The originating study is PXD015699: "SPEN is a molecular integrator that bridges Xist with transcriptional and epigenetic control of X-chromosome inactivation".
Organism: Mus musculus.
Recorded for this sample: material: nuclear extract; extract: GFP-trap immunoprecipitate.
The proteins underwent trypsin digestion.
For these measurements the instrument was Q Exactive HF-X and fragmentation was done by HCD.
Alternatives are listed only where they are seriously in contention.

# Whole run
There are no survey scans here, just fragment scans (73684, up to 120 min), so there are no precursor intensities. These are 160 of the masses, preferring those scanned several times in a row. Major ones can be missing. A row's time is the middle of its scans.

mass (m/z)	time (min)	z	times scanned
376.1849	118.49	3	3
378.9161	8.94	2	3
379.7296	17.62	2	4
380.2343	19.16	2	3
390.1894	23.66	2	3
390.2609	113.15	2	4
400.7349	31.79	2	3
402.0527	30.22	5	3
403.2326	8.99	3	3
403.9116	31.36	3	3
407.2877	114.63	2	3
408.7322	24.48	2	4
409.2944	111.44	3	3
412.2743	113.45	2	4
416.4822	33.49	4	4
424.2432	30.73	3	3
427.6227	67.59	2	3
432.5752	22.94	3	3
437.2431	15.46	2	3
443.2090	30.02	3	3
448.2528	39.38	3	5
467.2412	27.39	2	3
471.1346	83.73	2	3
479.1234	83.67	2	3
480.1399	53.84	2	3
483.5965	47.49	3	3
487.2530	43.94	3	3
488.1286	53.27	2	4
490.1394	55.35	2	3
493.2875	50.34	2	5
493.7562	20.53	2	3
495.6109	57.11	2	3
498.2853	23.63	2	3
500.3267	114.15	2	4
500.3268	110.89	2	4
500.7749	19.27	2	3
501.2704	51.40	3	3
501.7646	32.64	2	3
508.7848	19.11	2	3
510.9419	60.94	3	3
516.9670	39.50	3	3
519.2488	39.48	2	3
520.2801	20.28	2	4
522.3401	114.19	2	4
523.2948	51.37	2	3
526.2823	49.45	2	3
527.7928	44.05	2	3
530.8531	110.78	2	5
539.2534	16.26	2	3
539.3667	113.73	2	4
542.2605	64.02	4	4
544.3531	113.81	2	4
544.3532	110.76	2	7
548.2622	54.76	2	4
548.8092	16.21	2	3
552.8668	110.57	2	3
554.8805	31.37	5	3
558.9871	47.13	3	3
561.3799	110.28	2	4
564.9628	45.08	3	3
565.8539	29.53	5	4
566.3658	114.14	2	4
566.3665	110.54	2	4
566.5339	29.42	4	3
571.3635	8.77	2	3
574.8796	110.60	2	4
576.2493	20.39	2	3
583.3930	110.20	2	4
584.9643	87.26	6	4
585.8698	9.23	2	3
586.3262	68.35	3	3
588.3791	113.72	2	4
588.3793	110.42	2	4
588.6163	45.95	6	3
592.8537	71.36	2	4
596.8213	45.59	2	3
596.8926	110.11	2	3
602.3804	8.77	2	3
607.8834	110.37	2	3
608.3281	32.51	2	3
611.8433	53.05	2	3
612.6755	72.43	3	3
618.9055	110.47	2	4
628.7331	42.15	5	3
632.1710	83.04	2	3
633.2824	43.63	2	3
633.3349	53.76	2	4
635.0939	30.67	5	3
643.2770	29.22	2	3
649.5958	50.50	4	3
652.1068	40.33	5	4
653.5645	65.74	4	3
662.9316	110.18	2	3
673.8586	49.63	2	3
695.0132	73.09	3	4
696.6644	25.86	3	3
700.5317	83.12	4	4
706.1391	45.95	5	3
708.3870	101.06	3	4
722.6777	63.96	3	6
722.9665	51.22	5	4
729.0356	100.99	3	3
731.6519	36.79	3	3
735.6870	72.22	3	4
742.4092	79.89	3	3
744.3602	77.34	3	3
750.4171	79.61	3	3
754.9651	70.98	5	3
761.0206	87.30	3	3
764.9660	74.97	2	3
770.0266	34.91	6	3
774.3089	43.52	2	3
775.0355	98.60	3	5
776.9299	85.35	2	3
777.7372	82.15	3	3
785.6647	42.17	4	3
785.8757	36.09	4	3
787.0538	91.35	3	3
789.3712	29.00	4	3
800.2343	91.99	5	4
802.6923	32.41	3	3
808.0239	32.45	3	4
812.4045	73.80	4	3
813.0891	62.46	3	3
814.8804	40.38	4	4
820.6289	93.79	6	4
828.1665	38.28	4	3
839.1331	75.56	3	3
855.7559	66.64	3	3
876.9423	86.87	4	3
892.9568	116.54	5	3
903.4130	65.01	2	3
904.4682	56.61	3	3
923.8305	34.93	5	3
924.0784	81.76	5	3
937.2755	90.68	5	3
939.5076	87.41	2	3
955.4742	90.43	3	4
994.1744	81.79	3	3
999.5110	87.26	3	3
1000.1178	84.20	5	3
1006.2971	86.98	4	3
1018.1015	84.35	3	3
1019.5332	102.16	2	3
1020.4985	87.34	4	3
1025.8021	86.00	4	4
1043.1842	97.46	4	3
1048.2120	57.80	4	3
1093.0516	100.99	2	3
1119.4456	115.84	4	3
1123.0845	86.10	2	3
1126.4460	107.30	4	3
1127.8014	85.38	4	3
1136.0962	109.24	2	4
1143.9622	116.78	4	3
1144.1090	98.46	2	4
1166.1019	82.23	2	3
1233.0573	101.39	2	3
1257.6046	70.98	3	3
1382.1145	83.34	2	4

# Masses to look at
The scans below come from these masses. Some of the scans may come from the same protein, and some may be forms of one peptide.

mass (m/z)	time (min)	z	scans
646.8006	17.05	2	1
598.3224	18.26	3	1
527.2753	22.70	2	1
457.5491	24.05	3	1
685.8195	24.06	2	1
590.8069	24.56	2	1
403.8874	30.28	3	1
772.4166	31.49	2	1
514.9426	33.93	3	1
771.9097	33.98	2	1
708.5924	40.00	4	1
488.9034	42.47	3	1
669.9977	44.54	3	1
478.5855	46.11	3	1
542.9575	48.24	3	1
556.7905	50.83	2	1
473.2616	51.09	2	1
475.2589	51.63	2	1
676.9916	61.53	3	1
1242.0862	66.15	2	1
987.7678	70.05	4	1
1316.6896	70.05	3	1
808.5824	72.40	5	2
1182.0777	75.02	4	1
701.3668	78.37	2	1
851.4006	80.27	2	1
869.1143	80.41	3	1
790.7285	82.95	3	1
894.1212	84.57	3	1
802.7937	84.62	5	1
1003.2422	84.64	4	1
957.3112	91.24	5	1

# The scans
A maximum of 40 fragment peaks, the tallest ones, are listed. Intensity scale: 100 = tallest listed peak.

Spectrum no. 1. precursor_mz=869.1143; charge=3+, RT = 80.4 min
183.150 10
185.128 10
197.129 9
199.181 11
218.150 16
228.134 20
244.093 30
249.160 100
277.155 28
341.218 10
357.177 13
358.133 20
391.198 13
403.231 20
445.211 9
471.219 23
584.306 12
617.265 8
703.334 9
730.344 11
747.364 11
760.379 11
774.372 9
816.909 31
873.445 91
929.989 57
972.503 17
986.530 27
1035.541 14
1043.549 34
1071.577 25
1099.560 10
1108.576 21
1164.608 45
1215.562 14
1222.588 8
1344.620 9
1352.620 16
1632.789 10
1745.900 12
Assignment: YINENLIINTDELGRDCLINAAK (prob. 0.90)
From: T-complex protein 1 subunit alpha (Tcp1, P11983)
Peak assignments:
m/z 249.160: a(2)
m/z 873.445: y(16) 2+
m/z 929.989: y(17) 2+
m/z 1043.549: y(19) 2+
m/z 816.909: y(15) 2+
m/z 244.093: internal NE
m/z 277.155: b(2)
m/z 986.530: y(18) 2+
m/z 471.219: internal INEN
m/z 403.231: y(4)
m/z 358.133: internal NEN
m/z 228.134: internal IN
m/z 218.150: y(2)
m/z 357.177: internal INE
m/z 391.198: b(3)
m/z 1745.900: y(16)
m/z 747.364: b(6)
m/z 730.344: b(6)-NH3
m/z 1099.560: y(20)-NH3 2+
m/z 1632.789: y(15)
m/z 341.218: internal NLI
m/z 445.211: internal DCLI

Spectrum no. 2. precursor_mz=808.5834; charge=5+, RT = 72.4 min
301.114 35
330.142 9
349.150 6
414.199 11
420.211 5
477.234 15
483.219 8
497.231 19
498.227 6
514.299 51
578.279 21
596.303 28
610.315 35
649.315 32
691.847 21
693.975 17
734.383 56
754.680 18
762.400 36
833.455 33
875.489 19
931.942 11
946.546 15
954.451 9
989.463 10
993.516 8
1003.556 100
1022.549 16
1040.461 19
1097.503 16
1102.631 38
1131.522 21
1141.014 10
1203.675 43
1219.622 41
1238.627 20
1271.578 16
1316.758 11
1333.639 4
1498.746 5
Assignment: SNNTSKPSHSVDAHTAEVNCLSFNPYSEFILATGSADK (prob. 0.90)
From: Histone-binding protein RBBP4 (Rbbp4, Q60972)
Peak assignments:
m/z 762.400: y(8)
m/z 649.315: y(7)
m/z 1131.522: b(22)-H2O 2+
m/z 578.279: y(6)
m/z 1238.627: y(12)
m/z 875.489: y(9)
m/z 1040.461: b(10)
m/z 693.975: b(20) 3+
m/z 1022.549: y(10)
m/z 477.234: y(5)
m/z 414.199: internal AEVN
m/z 931.942: b(18) 2+
m/z 330.142: internal NNT
m/z 349.150: internal SFN
m/z 420.211: y(4)
m/z 1498.746: y(14)

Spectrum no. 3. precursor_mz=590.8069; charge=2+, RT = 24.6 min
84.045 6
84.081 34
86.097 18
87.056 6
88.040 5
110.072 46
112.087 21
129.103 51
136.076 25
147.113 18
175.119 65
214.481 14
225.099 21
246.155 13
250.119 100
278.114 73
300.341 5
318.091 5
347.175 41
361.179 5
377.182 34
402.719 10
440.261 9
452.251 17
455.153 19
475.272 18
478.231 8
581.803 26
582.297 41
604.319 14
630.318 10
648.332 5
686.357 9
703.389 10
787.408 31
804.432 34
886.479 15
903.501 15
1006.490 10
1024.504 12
Assignment: NYVTVESGRR (prob. 0.99)
From: DNA topoisomerase 3-beta-1 (Top3b, Q9Z321)
Peak assignments:
m/z 250.119: a(2)
m/z 278.114: b(2)
m/z 175.119: y(1)
m/z 582.297: precursor-NH3 2+
m/z 804.432: y(7)
m/z 377.182: b(3)
m/z 787.408: y(7)-NH3
m/z 581.803: precursor-H2O 2+
m/z 136.076: immonium Y
m/z 112.087: immonium R-NH3
m/z 475.272: y(4)
m/z 452.251: y(8) 2+
m/z 903.501: y(8)
m/z 886.479: y(8)-NH3
m/z 604.319: y(5)
m/z 703.389: y(6)
m/z 1006.490: b(9)
m/z 402.719: y(7) 2+
m/z 686.357: y(6)-NH3
m/z 478.231: b(4)
m/z 84.045: immonium E-H2O
m/z 87.056: a(1)

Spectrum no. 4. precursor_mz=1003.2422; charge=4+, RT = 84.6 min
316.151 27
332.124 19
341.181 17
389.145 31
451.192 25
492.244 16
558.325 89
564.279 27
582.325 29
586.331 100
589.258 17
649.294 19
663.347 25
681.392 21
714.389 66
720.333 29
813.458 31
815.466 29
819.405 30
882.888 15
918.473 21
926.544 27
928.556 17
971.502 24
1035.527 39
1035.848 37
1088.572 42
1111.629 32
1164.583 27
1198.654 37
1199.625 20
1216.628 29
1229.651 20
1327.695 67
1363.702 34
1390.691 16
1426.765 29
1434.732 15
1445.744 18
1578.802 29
Assignment: EGYGLSWNPNLSGHLLSASDDHTICLWDISAVPKEGK (prob. 0.60)
From: Histone-binding protein RBBP4 (Rbbp4, Q60972), if the peptide is right
Peak assignments:
m/z 558.325: y(5)
m/z 389.145: b(4)-H2O
m/z 815.466: y(8)
m/z 316.151: y(3)-NH3
m/z 1229.651: y(11)
m/z 332.124: b(3)-H2O
m/z 1445.744: y(13)
m/z 928.556: y(9)
m/z 589.258: b(6)-H2O
Probable co-eluting peptide: SEVLGSAFQGLVVAGECGVGK, 2+, precursor 1004.01. Ions: y(7) 649.294, y(8) 720.333, y(9) 819.405, y(10) 918.473, y(12) 1088.572, y(13) 1216.628, y(14) 1363.702, y(17) 1578.802

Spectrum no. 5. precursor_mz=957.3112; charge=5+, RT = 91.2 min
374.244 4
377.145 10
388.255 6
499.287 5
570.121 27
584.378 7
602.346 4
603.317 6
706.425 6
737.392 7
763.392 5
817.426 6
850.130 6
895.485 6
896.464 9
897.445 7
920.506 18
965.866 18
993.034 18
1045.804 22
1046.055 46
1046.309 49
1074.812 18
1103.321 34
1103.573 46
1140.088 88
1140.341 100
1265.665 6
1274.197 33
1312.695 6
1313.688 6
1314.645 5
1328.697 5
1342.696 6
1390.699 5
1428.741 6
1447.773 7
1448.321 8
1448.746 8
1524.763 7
Assignment: LLFNDPDLREVWLNYPLHPLQLQEPNTDRQLIETSPVLQK (prob. 0.60)
From: Ribonuclease 3 (Drosha, Q5HZJ0), if the peptide is right
Peak assignments:
m/z 1274.197: y(22) 2+
m/z 584.378: y(5)
m/z 1447.773: y(25) 2+
m/z 895.485: y(23) 3+
m/z 603.317: b(5)
m/z 1313.688: b(11) M+1
m/z 1265.665: y(22)-NH3 2+
m/z 706.425: y(12) 2+
m/z 1312.695: b(11)
m/z 388.255: y(3)
m/z 499.287: y(9)-NH3 2+
m/z 374.244: b(3)

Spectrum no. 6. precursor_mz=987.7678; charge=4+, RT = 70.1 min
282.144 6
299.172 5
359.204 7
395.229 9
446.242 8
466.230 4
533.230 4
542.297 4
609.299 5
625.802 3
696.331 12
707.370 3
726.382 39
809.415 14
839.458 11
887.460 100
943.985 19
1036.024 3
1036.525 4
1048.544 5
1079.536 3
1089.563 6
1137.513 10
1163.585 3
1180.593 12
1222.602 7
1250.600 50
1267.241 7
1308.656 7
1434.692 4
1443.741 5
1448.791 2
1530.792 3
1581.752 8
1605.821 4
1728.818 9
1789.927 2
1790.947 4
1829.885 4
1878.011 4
Assignment: QAVVQTTPPRDLAATQISPSPPSPSIQGQSVLSYSPSR (prob. 0.90)
From: Transmembrane protein 209 (Tmem209, Q8BRG8)
Peak assignments:
m/z 943.985: y(18) 2+
m/z 809.415: y(7)
m/z 1180.593: y(11)
m/z 696.331: y(6)
m/z 839.458: b(16) 2+
m/z 1308.656: y(12)
m/z 359.204: y(3)
m/z 282.144: b(3)-NH3
m/z 609.299: y(5)
m/z 299.172: b(3)
m/z 1878.011: b(18)
m/z 1036.525: y(20) 2+ M+1
m/z 1605.821: y(15)
m/z 466.230: internal PSPPS
m/z 1036.024: y(20) 2+
m/z 1079.536: y(21) 2+
m/z 1448.791: b(14)
Probable co-eluting peptide: SDSRSPGSISYLPSFFTK, 2+, precursor 988.49. Ions: y(3) 395.229, b(5) 533.230, y(4) 542.297, y(6) 726.382, y(9) 1089.563, b(11) 1137.513, b(12) 1250.600, b(14) 1434.692, y(14) 1530.792, b(15) 1581.752, b(16) 1728.818

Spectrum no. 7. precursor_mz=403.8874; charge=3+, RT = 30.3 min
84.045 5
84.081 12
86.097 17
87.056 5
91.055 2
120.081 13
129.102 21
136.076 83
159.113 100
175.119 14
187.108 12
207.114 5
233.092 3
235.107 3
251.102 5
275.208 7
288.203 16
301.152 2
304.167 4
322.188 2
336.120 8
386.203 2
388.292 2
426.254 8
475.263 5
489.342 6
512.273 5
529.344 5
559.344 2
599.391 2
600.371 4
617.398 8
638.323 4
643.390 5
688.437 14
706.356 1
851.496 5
Assignment: SVGDYAQTLKK (prob. 0.99)
From: Transmembrane protein 209 (Tmem209, Q8BRG8)
Peak assignments:
m/z 159.113: a(2)
m/z 136.076: immonium Y
m/z 129.102: y(1)-H2O
m/z 86.097: immonium L/I
m/z 688.437: y(6)
m/z 187.108: b(2)
m/z 84.081: immonium K-NH3
m/z 426.254: y(7) 2+
m/z 617.398: y(5)
m/z 336.120: internal GDY
m/z 275.208: y(2)
m/z 489.342: y(4)
m/z 84.045: immonium Q-NH3
m/z 512.273: y(9) 2+
m/z 207.114: internal YA-CO
m/z 851.496: y(7)
m/z 600.371: y(5)-NH3
m/z 235.107: internal YA
m/z 599.391: y(5)-H2O
m/z 388.292: y(3)
m/z 301.152: internal AQT

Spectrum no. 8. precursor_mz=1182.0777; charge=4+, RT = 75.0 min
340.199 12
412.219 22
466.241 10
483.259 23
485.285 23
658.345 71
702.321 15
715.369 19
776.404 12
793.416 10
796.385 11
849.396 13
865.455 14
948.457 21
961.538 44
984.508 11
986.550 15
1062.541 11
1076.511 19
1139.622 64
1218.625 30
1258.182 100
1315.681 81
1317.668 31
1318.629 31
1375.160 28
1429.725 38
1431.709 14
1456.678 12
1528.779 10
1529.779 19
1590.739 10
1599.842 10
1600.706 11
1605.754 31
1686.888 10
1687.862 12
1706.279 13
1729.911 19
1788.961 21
Assignment: TFTSQHFVQTPNKPDVTNENVFCIYQSAVNPPHYELIYQR (prob. 0.90)
From: Transmembrane protein 209 (Tmem209, Q8BRG8)
Peak assignments:
m/z 1315.681: y(10)
m/z 658.345: y(10) 2+
m/z 1429.725: y(11)
m/z 1218.625: y(9)
m/z 948.457: b(8)
m/z 715.369: y(11) 2+
m/z 1076.511: b(9)
m/z 702.321: b(6)
m/z 849.396: b(7)
m/z 340.199: internal PNK
m/z 984.508: y(7)
m/z 1528.779: y(12)
m/z 1686.888: y(14)
m/z 1590.739: b(28)-NH3 2+
m/z 466.241: y(3)
m/z 1599.842: y(13)

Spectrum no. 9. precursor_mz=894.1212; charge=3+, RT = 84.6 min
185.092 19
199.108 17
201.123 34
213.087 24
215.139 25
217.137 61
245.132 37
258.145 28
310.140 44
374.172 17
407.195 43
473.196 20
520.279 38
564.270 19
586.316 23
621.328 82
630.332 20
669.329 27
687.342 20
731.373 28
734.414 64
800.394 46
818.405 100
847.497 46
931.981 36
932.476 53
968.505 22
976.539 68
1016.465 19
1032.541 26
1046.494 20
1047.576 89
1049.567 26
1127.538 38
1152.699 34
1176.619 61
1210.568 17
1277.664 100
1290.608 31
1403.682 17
Assignment: MLEKQTSPPDYLTEAELITLMEK (prob. 0.99)
From: DNA topoisomerase 3-beta-1 (Top3b, Q9Z321)
Peak assignments:
m/z 818.405: b(7)
m/z 1277.664: y(11)
m/z 1047.576: y(9)
m/z 621.328: y(5)
m/z 976.539: y(8)
m/z 734.414: y(6)
m/z 217.137: a(2)
m/z 1176.619: y(10)
m/z 932.476: y(16) 2+ M+1
m/z 847.497: y(7)
m/z 800.394: b(7)-H2O
m/z 310.140: internal PPD
m/z 407.195: y(3)
m/z 520.279: y(4)
m/z 1127.538: b(10)
m/z 245.132: b(2)
m/z 931.981: y(16) 2+
m/z 1290.608: b(11)
m/z 731.373: b(6)
m/z 258.145: y(2)-H2O
m/z 215.139: internal LT
m/z 213.087: internal PD
m/z 630.332: b(5)
m/z 564.270: b(10) 2+
m/z 185.092: internal SP
m/z 374.172: b(3)
m/z 1403.682: b(12)

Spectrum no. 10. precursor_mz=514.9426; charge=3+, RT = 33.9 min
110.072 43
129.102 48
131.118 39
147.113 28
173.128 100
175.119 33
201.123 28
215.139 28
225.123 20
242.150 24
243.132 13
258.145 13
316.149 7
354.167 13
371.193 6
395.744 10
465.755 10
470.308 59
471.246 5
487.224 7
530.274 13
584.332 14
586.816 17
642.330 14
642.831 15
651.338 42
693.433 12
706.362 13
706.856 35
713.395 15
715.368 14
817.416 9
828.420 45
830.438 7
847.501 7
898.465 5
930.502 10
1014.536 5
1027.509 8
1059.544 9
Assignment: LQELELQREEQK (prob. 0.99)
From: A-kinase anchoring protein 17A (Akap17a, A0AAA9WW07)
Peak assignments:
m/z 129.102: y(1)-H2O
m/z 651.338: y(10) 2+
m/z 706.856: y(11)-NH3 2+
m/z 147.113: y(1)
m/z 242.150: b(2)
m/z 225.123: b(2)-NH3
m/z 586.816: y(9) 2+
m/z 642.831: y(10)-NH3 2+
m/z 715.368: y(11) 2+
m/z 642.330: y(10)-H2O 2+
m/z 530.274: y(8) 2+
m/z 354.167: b(3)-NH3
m/z 258.145: y(2)-NH3
m/z 706.362: y(11)-H2O 2+
m/z 465.755: y(7) 2+
m/z 930.502: y(7)
m/z 1059.544: y(8)
m/z 817.416: y(6)
m/z 371.193: b(3)

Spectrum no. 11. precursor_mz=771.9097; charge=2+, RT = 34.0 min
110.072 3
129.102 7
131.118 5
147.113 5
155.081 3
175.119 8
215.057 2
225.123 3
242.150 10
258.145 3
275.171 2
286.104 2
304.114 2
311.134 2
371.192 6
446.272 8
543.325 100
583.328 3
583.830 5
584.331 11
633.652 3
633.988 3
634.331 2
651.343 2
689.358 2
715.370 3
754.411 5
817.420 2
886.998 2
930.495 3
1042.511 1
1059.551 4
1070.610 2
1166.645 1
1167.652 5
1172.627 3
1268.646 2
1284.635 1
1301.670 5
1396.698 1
The same neutral mass as scan 10, at another charge and at about the same time. Shared peaks include that scan's b(2), b(3), y(1), y(6), y(7), y(8), y(10) 2+ and y(11) 2+.
Assignment: LQELELQREEQK (prob. 0.99)
From: A-kinase anchoring protein 17A (Akap17a, A0AAA9WW07)
Peak assignments:
m/z 242.150: b(2)
m/z 129.102: y(1)-H2O
m/z 371.192: b(3)
m/z 1301.670: y(10)
m/z 147.113: y(1)
m/z 1059.551: y(8)
m/z 1172.627: y(9)
m/z 930.495: y(7)
m/z 715.370: y(11) 2+
m/z 225.123: b(2)-NH3
m/z 258.145: y(2)-NH3
m/z 1268.646: b(10)
m/z 817.420: y(6)
m/z 651.343: y(10) 2+
m/z 275.171: y(2)
m/z 689.358: y(5)
m/z 1284.635: y(10)-NH3
m/z 1042.511: y(8)-NH3
m/z 1396.698: b(11)

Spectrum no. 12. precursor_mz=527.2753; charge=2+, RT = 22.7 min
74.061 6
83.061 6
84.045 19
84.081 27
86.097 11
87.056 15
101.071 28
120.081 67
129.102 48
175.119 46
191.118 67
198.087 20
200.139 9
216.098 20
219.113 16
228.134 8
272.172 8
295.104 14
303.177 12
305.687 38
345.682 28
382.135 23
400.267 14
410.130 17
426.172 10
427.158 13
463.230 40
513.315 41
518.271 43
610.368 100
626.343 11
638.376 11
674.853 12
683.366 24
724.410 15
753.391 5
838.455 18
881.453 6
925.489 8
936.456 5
Assignment: QSNNPPLQR (prob. 0.99)
From: Cleavage and polyadenylation specificity factor subunit 4 (Cpsf4, E0CXT7)
Peak assignments:
m/z 610.368: y(5)
m/z 175.119: y(1)
m/z 518.271: precursor-H2O 2+
m/z 513.315: y(4)
m/z 305.687: y(5) 2+
m/z 101.071: a(1)
m/z 198.087: b(2)-H2O
m/z 216.098: b(2)
m/z 84.045: immonium Q-NH3
m/z 838.455: y(7)
m/z 724.410: y(6)
m/z 87.056: immonium N
m/z 427.158: b(4)-NH3
m/z 303.177: y(2)
m/z 86.097: immonium L/I
m/z 426.172: b(4)-H2O
m/z 925.489: y(8)

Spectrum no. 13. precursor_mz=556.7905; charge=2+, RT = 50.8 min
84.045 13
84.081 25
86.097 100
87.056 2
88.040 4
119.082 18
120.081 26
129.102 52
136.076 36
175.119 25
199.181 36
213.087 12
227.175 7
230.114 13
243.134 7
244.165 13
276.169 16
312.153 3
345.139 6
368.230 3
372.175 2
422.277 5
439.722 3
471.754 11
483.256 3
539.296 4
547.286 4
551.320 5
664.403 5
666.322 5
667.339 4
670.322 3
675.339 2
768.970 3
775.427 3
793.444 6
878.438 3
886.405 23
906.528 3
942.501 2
Assignment: LIGYTFQDR (prob. 0.90)
From: Ribonuclease 3 (Drosha, Q5HZJ0)
Peak assignments:
m/z 86.097: immonium L/I
m/z 199.181: a(2)
m/z 136.076: immonium Y
m/z 120.081: immonium F
m/z 175.119: y(1)
m/z 886.405: y(7)
m/z 84.045: immonium Q-NH3
m/z 227.175: b(2)
m/z 666.322: y(5)
m/z 88.040: immonium D
Probable co-eluting peptide: TQDPAKAPNSPDVLEIEFKK, 4+, precursor 557.55. Ions: b(2) 230.114, b(3) 345.139, y(3) 422.277, y(4) 551.320, y(5) 664.403, y(6) 793.444, y(7) 906.528

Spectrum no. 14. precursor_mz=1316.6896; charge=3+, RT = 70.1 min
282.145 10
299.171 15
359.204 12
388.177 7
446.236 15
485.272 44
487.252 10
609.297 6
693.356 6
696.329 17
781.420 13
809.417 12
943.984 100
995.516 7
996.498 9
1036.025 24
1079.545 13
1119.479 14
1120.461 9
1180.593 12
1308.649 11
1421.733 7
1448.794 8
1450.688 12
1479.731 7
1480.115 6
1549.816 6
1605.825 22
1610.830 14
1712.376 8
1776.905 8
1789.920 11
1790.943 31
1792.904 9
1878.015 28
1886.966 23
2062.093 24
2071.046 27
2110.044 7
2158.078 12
The same neutral mass as scan 6, at another charge and at about the same time. Shared peaks include scan 6's y(6), y(7), y(11), y(12), y(15), y(18) 2+, y(20) 2+ and y(21) 2+.
Assignment: QAVVQTTPPRDLAATQISPSPPSPSIQGQSVLSYSPSR (prob. 0.90)
From: Transmembrane protein 209 (Tmem209, Q8BRG8)
Peak assignments:
m/z 943.984: y(18) 2+
m/z 1878.015: b(18)
m/z 2071.046: y(20)
m/z 1036.025: y(20) 2+
m/z 2062.093: b(20)
m/z 1886.966: y(18)
m/z 1605.825: y(15)
m/z 696.329: y(6)
m/z 299.171: b(3)
m/z 446.236: y(4)
m/z 1610.830: y(31) 2+
m/z 1079.545: y(21) 2+
m/z 2158.078: y(21)
m/z 1180.593: y(11)
m/z 359.204: y(3)
m/z 809.417: y(7)
m/z 1308.649: y(12)
m/z 1789.920: y(17)
m/z 282.145: b(3)-NH3
m/z 1448.794: b(14)
m/z 995.516: y(9)
m/z 1421.733: y(13)
m/z 609.297: y(5)
m/z 1549.816: b(15)

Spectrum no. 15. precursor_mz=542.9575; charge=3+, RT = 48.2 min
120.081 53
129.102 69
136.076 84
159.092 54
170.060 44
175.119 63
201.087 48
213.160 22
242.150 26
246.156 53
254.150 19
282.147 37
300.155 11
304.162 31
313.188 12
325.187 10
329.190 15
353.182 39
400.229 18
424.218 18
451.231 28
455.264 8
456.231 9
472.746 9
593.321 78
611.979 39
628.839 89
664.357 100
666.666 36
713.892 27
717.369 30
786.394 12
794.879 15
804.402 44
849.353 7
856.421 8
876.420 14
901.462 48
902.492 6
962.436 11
Assignment: EAVAAVAAAAAAAREER (prob. 0.90)
From: Alanine- and arginine-rich domain-containing protein (Aard, Q811W1)
Peak assignments:
m/z 664.357: y(14) 2+
m/z 628.839: y(13) 2+
m/z 593.321: y(12) 2+
m/z 175.119: y(1)
m/z 201.087: b(2)
m/z 353.182: b(4)-H2O
m/z 282.147: b(3)-H2O
m/z 304.162: y(2)
m/z 713.892: y(15) 2+
m/z 242.150: internal AVA
m/z 424.218: b(5)-H2O
m/z 313.188: internal AVAA
m/z 300.155: b(3)
m/z 472.746: y(9) 2+
m/z 856.421: y(8)-NH3

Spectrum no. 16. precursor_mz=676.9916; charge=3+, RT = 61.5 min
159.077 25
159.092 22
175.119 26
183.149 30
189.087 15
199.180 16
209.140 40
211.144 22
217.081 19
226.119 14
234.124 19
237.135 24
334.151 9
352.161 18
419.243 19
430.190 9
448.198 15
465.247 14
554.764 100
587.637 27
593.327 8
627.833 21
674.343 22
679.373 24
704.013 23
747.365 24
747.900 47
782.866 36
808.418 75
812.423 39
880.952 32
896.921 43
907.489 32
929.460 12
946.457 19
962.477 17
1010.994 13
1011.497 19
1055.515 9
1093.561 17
Assignment: HVDIPMLDPYREEMAGR (prob. 0.90)
From: A-kinase anchoring protein 17A (Akap17a, A0AAA9WW07)
Peak assignments:
m/z 554.764: y(9) 2+
m/z 896.921: y(15) 2+
m/z 209.140: a(2)
m/z 782.866: y(13) 2+
m/z 175.119: y(1)
m/z 237.135: b(2)
m/z 946.457: y(16) 2+
m/z 352.161: b(3)
m/z 465.247: b(4)
m/z 334.151: b(3)-H2O

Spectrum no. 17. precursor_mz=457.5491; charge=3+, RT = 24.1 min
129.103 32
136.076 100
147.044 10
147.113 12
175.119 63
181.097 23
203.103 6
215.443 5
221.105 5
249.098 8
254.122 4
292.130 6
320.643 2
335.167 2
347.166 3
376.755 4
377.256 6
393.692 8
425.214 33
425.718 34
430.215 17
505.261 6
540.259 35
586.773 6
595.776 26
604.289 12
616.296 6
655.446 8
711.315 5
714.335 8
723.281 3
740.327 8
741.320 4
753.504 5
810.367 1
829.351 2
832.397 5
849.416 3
Assignment: YQTEPYERER (prob. 0.90)
From: Peptidyl-prolyl cis-trans isomerase-like 4 (Ppil4, Q9CXG3)
Peak assignments:
m/z 136.076: immonium Y
m/z 175.119: y(1)
m/z 540.259: y(8) 2+
m/z 425.718: y(6) 2+ M+1
m/z 425.214: y(6) 2+
m/z 595.776: y(9)-NH3 2+
m/z 604.289: y(9) 2+
m/z 292.130: b(2)
m/z 832.397: y(6)-NH3
m/z 849.416: y(6)

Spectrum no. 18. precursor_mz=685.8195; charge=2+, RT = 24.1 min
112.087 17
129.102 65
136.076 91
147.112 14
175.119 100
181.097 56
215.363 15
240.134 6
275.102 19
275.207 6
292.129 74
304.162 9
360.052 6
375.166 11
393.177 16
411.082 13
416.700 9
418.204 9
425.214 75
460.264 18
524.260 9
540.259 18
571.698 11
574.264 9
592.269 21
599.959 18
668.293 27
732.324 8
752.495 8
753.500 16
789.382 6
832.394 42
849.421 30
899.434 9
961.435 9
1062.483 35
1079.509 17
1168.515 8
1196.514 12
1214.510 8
The same neutral mass as scan 17, in a different charge state and at about the same time. Recurring here: scan 17's b(2), y(1), y(6), y(6) 2+ and y(8) 2+.
Assignment: YQTEPYERER (prob. 0.99)
From: Peptidyl-prolyl cis-trans isomerase-like 4 (Ppil4, Q9CXG3)
Peak assignments:
m/z 175.119: y(1)
m/z 136.076: immonium Y
m/z 425.214: y(6) 2+
m/z 292.129: b(2)
m/z 832.394: y(6)-NH3
m/z 1062.483: y(8)-NH3
m/z 849.421: y(6)
m/z 275.102: b(2)-NH3
m/z 460.264: y(3)
m/z 540.259: y(8) 2+
m/z 112.087: immonium R-NH3
m/z 1079.509: y(8)
m/z 393.177: b(3)
m/z 1196.514: b(9)
m/z 375.166: b(3)-H2O
m/z 304.162: y(2)
m/z 961.435: y(7)-NH3
m/z 416.700: y(6)-NH3 2+

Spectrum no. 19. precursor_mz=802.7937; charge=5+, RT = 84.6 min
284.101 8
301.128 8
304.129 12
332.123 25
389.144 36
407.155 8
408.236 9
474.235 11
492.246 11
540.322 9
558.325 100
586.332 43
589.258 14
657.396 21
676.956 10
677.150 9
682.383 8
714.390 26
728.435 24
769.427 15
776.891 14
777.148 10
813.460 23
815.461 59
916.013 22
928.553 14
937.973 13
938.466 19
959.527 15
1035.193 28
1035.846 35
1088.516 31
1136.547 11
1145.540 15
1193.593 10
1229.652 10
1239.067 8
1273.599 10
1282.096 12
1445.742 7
Assignment: EGYGLSWNPNLSGHLLSASDDHTICLWDISAVPKEGK (prob. 0.90)
From: Histone-binding protein RBBP4 (Rbbp4, Q60972)
Peak assignments:
m/z 558.325: y(5)
m/z 815.461: y(8)
m/z 389.144: b(4)-H2O
m/z 1035.193: y(29) 3+
m/z 332.123: b(3)-H2O
m/z 728.435: y(7)
m/z 657.396: y(6)
m/z 589.258: b(6)-H2O
m/z 928.553: y(9)
m/z 1136.547: y(21) 2+
m/z 1229.652: y(11)
m/z 540.322: y(5)-H2O
m/z 408.236: y(8) 2+
m/z 301.128: internal WN
m/z 407.155: b(4)
m/z 1445.742: y(13)

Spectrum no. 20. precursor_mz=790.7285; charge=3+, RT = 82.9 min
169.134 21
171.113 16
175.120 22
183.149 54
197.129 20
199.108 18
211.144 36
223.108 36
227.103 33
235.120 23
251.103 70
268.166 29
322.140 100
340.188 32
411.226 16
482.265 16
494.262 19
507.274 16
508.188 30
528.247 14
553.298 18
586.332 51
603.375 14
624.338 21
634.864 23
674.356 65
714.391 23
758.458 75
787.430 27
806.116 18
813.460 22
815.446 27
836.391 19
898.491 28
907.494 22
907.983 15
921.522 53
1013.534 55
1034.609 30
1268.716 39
Assignment: SYALPVAPEPAGCTPELPGEMIK (prob. 0.60)
From: Ribonuclease 3 (Drosha, Q5HZJ0), if the peptide is right
Peak assignments:
m/z 322.140: b(3)
m/z 251.103: b(2)
m/z 674.356: y(6)
m/z 1013.534: y(9)
m/z 223.108: a(2)
m/z 340.188: internal PEL
m/z 268.166: internal PVA
m/z 494.262: internal PVAPE
m/z 507.274: y(9) 2+
m/z 528.247: internal PGEMI

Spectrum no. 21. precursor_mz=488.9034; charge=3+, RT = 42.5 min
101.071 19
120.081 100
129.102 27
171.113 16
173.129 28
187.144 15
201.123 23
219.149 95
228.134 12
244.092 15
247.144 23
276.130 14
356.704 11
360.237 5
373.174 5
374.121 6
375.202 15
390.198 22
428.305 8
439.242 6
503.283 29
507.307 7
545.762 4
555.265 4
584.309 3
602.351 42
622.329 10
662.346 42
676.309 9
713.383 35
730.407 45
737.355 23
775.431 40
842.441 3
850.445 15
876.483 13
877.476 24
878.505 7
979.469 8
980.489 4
Assignment: IGADEEIDDFKGR (prob. 0.99)
From: Peptidyl-prolyl cis-trans isomerase-like 4 (Ppil4, Q9CXG3)
Peak assignments:
m/z 120.081: immonium F
m/z 737.355: y(6)
m/z 171.113: b(2)
m/z 850.445: y(7)
m/z 244.092: internal GAD
m/z 622.329: y(5)
m/z 676.309: y(12) 2+
m/z 979.469: y(8)
m/z 507.307: y(4)
m/z 374.121: internal DEE
m/z 360.237: y(3)
m/z 545.762: y(9)-H2O 2+
Probable co-eluting peptide: VFQVLNEK, 2+, precursor 488.78. Ions: b(2) 247.144, b(3) 375.202, y(3) 390.198, y(4) 503.283, y(5) 602.351, y(6) 730.407, y(7) 877.476

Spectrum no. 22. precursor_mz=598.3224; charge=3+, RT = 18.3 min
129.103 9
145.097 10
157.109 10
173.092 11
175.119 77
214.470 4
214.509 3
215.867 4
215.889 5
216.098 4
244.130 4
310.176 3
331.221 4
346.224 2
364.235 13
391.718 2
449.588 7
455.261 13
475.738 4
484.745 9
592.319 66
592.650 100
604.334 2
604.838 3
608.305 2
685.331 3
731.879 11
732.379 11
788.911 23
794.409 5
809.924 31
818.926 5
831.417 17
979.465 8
Assignment: TAAADRTPARPQPERR (prob. 0.90)
From: H1.10 linker histone (H1f10, A0A991ENW0)
Peak assignments:
m/z 592.650: precursor-NH3 3+
m/z 175.119: y(1)
m/z 592.319: precursor-H2O 3+
m/z 809.924: b(15) 2+
m/z 732.379: b(14) 2+ M+1
m/z 173.092: b(2)
m/z 731.879: b(14) 2+
m/z 145.097: a(2)
m/z 157.109: y(1)-H2O
m/z 244.130: b(3)
m/z 331.221: y(2)
m/z 604.838: y(10) 2+ M+1
m/z 604.334: y(10) 2+
m/z 391.718: y(6) 2+

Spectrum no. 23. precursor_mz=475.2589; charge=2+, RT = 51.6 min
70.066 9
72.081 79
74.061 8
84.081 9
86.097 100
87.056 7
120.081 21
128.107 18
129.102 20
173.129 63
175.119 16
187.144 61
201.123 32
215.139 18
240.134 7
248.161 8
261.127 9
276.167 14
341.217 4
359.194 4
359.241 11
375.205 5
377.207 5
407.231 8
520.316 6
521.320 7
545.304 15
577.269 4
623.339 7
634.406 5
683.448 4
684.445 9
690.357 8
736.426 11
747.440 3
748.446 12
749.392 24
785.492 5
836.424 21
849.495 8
Assignment: LSGFADALR (prob. 0.99)
From: A-kinase anchoring protein 17A (Akap17a, A0AAA9WW07)
Peak assignments:
m/z 86.097: immonium L/I
m/z 173.129: a(2)
m/z 201.123: b(2)
m/z 749.392: y(7)
m/z 120.081: immonium F
m/z 836.424: y(8)
m/z 175.119: y(1)
m/z 545.304: y(5)
m/z 359.241: y(3)
m/z 240.134: b(3)-H2O
m/z 375.205: y(7) 2+

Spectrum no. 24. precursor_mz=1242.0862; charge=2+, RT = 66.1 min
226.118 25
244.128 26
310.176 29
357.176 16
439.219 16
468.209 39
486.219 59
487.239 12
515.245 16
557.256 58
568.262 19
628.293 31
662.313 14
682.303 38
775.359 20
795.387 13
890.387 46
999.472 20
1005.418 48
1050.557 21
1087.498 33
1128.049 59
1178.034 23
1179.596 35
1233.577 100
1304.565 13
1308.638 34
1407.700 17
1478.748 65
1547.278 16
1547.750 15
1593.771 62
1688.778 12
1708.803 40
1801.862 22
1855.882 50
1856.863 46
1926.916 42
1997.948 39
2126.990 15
Assignment: [Acetyl]-ADKEAAFDDAVEERVINEEYK (prob. 0.99)
From: Histone-binding protein RBBP4 (Rbbp4, Q60972)
Peak assignments:
m/z 1233.577: precursor-NH3 2+
m/z 1478.748: y(12)
m/z 1593.771: y(13)
m/z 1128.049: y(19) 2+
m/z 486.219: b(4)
m/z 557.256: b(5)
m/z 1855.882: y(15)
m/z 1005.418: b(9)
m/z 890.387: b(8)
m/z 1926.916: y(16)
m/z 1708.803: y(14)
m/z 468.209: b(4)-H2O
m/z 1997.948: y(17)
m/z 682.303: y(5)
m/z 1179.596: y(9)
m/z 1308.638: y(10)
m/z 1087.498: b(19) 2+
m/z 628.293: b(6)
m/z 310.176: y(2)
m/z 244.128: internal DK
m/z 1801.862: b(16)
m/z 1050.557: y(8)
m/z 999.472: y(17) 2+
m/z 775.359: b(7)
m/z 568.262: y(4)
m/z 1407.700: y(11)
m/z 357.176: b(3)
m/z 439.219: y(3)
m/z 2126.990: y(18)
m/z 1304.565: b(12)
m/z 795.387: y(6)
m/z 1688.778: b(15)

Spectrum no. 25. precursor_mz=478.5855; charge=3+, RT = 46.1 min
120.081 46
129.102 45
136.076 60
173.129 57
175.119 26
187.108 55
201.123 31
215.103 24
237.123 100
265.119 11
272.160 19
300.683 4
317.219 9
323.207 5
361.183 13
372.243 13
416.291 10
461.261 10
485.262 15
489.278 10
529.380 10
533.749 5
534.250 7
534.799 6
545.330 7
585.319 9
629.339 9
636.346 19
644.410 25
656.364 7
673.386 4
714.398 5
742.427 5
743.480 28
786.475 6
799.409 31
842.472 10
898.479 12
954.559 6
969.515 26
Assignment: TYTVAVYFKGER (prob. 0.99)
From: Ribonuclease 3 (Drosha, Q5HZJ0)
Peak assignments:
m/z 237.123: a(2)
m/z 136.076: immonium Y
m/z 173.129: internal TV-CO
m/z 120.081: immonium F
m/z 201.123: internal TV
m/z 799.409: y(6)
m/z 175.119: y(1)
m/z 969.515: y(8)
m/z 272.160: internal TVA
m/z 636.346: y(5)
m/z 485.262: y(8) 2+
m/z 361.183: y(3)
m/z 898.479: y(7)
m/z 265.119: b(2)
m/z 489.278: y(4)
m/z 585.319: y(10) 2+
m/z 534.799: y(9) 2+

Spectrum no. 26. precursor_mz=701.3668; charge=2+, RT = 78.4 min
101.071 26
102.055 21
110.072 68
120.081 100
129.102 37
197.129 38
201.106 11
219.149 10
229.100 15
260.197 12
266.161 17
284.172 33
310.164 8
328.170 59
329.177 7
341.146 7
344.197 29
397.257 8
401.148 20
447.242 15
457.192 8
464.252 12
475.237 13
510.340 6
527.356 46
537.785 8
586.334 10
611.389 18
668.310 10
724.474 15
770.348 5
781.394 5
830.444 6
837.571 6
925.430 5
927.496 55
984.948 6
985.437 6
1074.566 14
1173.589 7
Assignment: MPVFPGMDPAVLK (prob. 0.99)
From: RIKEN cDNA 2900026A02 gene (2900026A02Rik, A0A1B0GR85)
Peak assignments:
m/z 120.081: immonium F
m/z 328.170: b(3)
m/z 927.496: y(9)
m/z 527.356: y(5)
m/z 197.129: internal PV
m/z 129.102: y(1)-H2O
m/z 344.197: internal PVF
m/z 401.148: internal PGMD
m/z 447.242: a(4)
m/z 229.100: b(2)
m/z 1074.566: y(10)
m/z 475.237: b(4)
m/z 260.197: y(2)
m/z 464.252: y(9) 2+
m/z 201.106: a(2)
m/z 537.785: y(10) 2+
m/z 830.444: y(8)
Probable co-eluting peptide: TSDNFHPVFQHLDSTQNPENKPTEEFAQEIITLIHK, 6+, precursor 701.68. Ions: y(2) 284.172, y(3) 397.257, y(4) 510.340, y(5) 611.389, y(6) 724.474

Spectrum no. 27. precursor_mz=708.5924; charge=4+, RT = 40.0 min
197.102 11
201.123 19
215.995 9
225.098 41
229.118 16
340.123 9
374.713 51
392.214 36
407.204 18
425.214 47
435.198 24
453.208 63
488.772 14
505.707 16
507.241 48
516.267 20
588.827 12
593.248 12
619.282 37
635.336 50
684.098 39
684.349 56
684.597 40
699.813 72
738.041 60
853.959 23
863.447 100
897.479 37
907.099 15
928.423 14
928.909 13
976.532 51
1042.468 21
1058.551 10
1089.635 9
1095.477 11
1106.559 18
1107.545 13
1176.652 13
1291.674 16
Assignment: LCVDPVHVIVTCNNGSLDVYAWEER (prob. 0.60)
From: F-box and WD-40 domain protein 25 (Fbxw25, F7C9P2), if the peptide is right
Peak assignments:
m/z 863.447: b(8)
m/z 976.532: b(9)
m/z 619.282: y(4)
m/z 488.772: b(9) 2+
m/z 928.423: y(16) 2+
m/z 1176.652: b(11)
m/z 588.827: b(11) 2+

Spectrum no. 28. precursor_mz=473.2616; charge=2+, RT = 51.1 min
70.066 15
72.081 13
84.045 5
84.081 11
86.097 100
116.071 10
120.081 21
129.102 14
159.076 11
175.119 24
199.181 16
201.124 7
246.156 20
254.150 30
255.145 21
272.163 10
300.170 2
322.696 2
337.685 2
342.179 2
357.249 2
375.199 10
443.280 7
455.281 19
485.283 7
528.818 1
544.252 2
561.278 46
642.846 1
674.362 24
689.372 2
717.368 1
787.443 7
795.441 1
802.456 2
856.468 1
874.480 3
Assignment: ASLIWEAR (prob. 0.99)
From: RIKEN cDNA 2900026A02 gene (2900026A02Rik, A0A1B0GR85)
Peak assignments:
m/z 86.097: immonium L/I
m/z 561.278: y(4)
m/z 254.150: b(3)-H2O
m/z 175.119: y(1)
m/z 674.362: y(5)
m/z 246.156: y(2)
m/z 159.076: b(2)
m/z 272.163: b(3)
m/z 375.199: y(3)
m/z 787.443: y(6)
m/z 201.124: internal SL
m/z 84.045: immonium E-H2O
m/z 874.480: y(7)
m/z 300.170: internal IW
m/z 337.685: y(5) 2+
m/z 544.252: y(4)-NH3
m/z 856.468: y(7)-H2O

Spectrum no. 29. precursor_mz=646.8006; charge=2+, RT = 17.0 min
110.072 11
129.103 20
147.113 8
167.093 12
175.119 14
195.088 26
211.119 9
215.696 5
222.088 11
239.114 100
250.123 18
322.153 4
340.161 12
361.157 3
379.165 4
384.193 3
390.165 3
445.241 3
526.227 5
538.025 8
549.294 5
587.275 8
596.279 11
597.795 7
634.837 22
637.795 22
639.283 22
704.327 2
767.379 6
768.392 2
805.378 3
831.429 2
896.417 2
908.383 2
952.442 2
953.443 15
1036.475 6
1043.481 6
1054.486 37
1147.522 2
Assignment: THTGEKPYECK (prob. 0.99)
From: Predicted gene 14444 (Gm14444, A2ARW3) (or a close relative)
Peak assignments:
m/z 239.114: b(2)
m/z 1054.486: y(9)
m/z 639.283: y(5)
m/z 637.795: precursor-H2O 2+
m/z 129.103: y(1)-H2O
m/z 250.123: y(2)
m/z 953.443: y(8)
m/z 340.161: b(3)
m/z 110.072: immonium H
m/z 596.279: y(10) 2+
m/z 211.119: a(2)
m/z 147.113: y(1)
m/z 587.275: y(10)-H2O 2+
m/z 767.379: y(6)
m/z 1036.475: y(9)-H2O
m/z 1043.481: b(9)
m/z 526.227: b(5)
m/z 379.165: y(3)
m/z 322.153: b(3)-H2O
m/z 390.165: internal PYE
m/z 361.157: y(3)-H2O
m/z 384.193: y(6) 2+
m/z 896.417: y(7)

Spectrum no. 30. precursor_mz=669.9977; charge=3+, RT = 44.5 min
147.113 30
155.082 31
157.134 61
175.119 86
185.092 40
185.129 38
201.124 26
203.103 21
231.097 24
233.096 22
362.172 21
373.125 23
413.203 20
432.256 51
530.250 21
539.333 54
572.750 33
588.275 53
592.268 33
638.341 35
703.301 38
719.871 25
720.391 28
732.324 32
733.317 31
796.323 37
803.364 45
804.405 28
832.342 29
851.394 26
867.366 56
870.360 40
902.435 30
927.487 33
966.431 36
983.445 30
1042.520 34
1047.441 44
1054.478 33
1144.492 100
Assignment: TETTHYPENFDLKGSLR (prob. 0.90)
From: DNA topoisomerase 3-beta-1 (Top3b, Q9Z321)
Peak assignments:
m/z 175.119: y(1)
m/z 432.256: y(4)
m/z 638.341: y(11) 2+
m/z 733.317: b(6)
m/z 719.871: y(12) 2+
m/z 231.097: b(2)
m/z 203.103: a(2)

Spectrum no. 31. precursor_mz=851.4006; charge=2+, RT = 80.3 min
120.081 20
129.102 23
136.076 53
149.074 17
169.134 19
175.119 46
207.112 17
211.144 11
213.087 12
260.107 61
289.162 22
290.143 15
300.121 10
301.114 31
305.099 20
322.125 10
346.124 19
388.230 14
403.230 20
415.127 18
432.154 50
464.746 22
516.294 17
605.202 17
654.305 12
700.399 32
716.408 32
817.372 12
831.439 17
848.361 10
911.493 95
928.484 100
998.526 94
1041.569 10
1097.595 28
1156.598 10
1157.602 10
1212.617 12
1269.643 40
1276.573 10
Assignment: [Acetyl]-MMQGDVSPNPSLIDR (prob. 0.99)
From: Transmembrane protein 209 (Tmem209, Q8BRG8)
Peak assignments:
m/z 911.493: y(8)
m/z 998.526: y(9)
m/z 432.154: internal MQGD
m/z 175.119: y(1)
m/z 1269.643: y(12)
m/z 700.399: y(6)
m/z 301.114: internal QGD
m/z 1097.595: y(10)
m/z 403.230: y(3)
m/z 305.099: b(2)
m/z 605.202: b(5)
m/z 290.143: y(2)
m/z 1212.617: y(11)

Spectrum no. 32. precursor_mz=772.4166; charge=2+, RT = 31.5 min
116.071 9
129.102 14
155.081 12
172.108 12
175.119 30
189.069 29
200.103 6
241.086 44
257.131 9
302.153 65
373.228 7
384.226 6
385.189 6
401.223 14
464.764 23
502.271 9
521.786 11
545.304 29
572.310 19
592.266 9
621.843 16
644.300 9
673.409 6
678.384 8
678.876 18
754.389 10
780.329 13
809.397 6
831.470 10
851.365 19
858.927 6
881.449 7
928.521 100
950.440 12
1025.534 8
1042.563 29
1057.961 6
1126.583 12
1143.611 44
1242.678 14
Assignment: GMIVTNPGTKPSSVR (prob. 0.99)
From: Ribonuclease 3 (Drosha, Q5HZJ0)
Peak assignments:
m/z 928.521: y(9)
m/z 302.153: b(3)
m/z 1143.611: y(11)
m/z 175.119: y(1)
m/z 189.069: b(2)
m/z 545.304: y(5)
m/z 1042.563: y(10)
m/z 464.764: y(9) 2+
m/z 572.310: y(11) 2+
m/z 621.843: y(12) 2+
m/z 401.223: b(4)
m/z 1242.678: y(12)
m/z 155.081: internal PG
m/z 1126.583: y(11)-NH3
m/z 521.786: y(10) 2+
m/z 831.470: y(8)
m/z 502.271: b(5)
m/z 678.384: y(13) 2+
m/z 1025.534: y(10)-NH3
m/z 373.228: a(4)
m/z 384.226: internal PGTK

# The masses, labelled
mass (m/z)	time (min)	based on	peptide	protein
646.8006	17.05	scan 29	THTGEKPYECK	Predicted gene 14444 (A2ARW3) (or a close relative)
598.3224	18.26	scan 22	TAAADRTPARPQPERR	H1f10
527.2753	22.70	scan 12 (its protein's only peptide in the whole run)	QSNNPPLQR	Cpsf4 (rests on one peptide)
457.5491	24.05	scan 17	YQTEPYERER	Ppil4
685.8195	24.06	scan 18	YQTEPYERER	Ppil4
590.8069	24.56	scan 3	NYVTVESGRR	Top3b
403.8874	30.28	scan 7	SVGDYAQTLKK	Tmem209
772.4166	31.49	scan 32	GMIVTNPGTKPSSVR	Drosha
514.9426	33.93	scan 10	LQELELQREEQK	Akap17a
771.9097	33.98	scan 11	LQELELQREEQK	Akap17a
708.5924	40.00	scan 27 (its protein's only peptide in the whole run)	LCVDPVHVIVTCNNGSLDVYAWEER (uncertain)	Fbxw25, if the peptide is right (rests on one peptide)
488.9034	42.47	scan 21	IGADEEIDDFKGR	Ppil4
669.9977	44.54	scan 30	TETTHYPENFDLKGSLR	Top3b
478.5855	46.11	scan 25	TYTVAVYFKGER	Drosha
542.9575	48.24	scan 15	EAVAAVAAAAAAAREER	Aard
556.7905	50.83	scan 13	LIGYTFQDR	Drosha
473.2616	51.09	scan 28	ASLIWEAR	RIKEN cDNA 2900026A02 gene (A0A1B0GR85)
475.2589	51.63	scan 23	LSGFADALR	Akap17a
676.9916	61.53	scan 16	HVDIPMLDPYREEMAGR	Akap17a
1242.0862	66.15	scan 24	[Acetyl]-ADKEAAFDDAVEERVINEEYK	Rbbp4
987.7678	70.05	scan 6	QAVVQTTPPRDLAATQISPSPPSPSIQGQSVLSYSPSR	Tmem209
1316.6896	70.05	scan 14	QAVVQTTPPRDLAATQISPSPPSPSIQGQSVLSYSPSR	Tmem209
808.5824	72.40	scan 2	SNNTSKPSHSVDAHTAEVNCLSFNPYSEFILATGSADK	Rbbp4
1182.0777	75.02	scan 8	TFTSQHFVQTPNKPDVTNENVFCIYQSAVNPPHYELIYQR	Tmem209
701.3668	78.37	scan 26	MPVFPGMDPAVLK	RIKEN cDNA 2900026A02 gene (A0A1B0GR85)
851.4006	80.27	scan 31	[Acetyl]-MMQGDVSPNPSLIDR	Tmem209
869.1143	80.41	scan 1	YINENLIINTDELGRDCLINAAK	Tcp1
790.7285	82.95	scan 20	SYALPVAPEPAGCTPELPGEMIK (uncertain)	Drosha, if the peptide is right
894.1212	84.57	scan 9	MLEKQTSPPDYLTEAELITLMEK	Top3b
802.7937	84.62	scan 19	EGYGLSWNPNLSGHLLSASDDHTICLWDISAVPKEGK	Rbbp4
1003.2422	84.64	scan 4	EGYGLSWNPNLSGHLLSASDDHTICLWDISAVPKEGK (uncertain)	Rbbp4, if the peptide is right
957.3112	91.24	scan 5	LLFNDPDLREVWLNYPLHPLQLQEPNTDRQLIETSPVLQK (uncertain)	Drosha, if the peptide is right

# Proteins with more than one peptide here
- Scans 2, 19 and 24: 3 peptides of Histone-binding protein RBBP4 (Rbbp4, Q60972). These scans cover residues 2-22, 179-215 and 259-296 of its 425 residues. Scan 4 may belong here too.
- Scans 3, 9 and 30: 3 peptides of DNA topoisomerase 3-beta-1 (Top3b, Q9Z321). These scans cover residues 339-355, 483-505 and 525-534 of its 862 residues.
- Scans 6, 7, 8, 14 and 31: 4 peptides of Transmembrane protein 209 (Tmem209, Q8BRG8). These scans cover residues 1-15, 109-146, 278-288 and 473-512 of its 561 residues.
- Scans 10, 11, 16 and 23: 3 peptides of A-kinase anchoring protein 17A (Akap17a, A0AAA9WW07). These scans cover residues 105-113, 242-258 and 334-345 of its 717 residues.
- Scans 13, 25 and 32: 3 peptides of Ribonuclease 3 (Drosha, Q5HZJ0). These scans cover residues 738-752, 881-889 and 1296-1307 of its 1373 residues. Scans 5 and 20 may belong here too.
- Scans 17, 18 and 21: 2 peptides of Peptidyl-prolyl cis-trans isomerase-like 4 (Ppil4, Q9CXG3). These scans cover residues 191-203 and 461-470 of its 492 residues.
- Scans 26 and 28: 2 peptides of RIKEN cDNA 2900026A02 gene (2900026A02Rik, A0A1B0GR85). These scans cover residues 792-799 and 1682-1694 of its 1767 residues.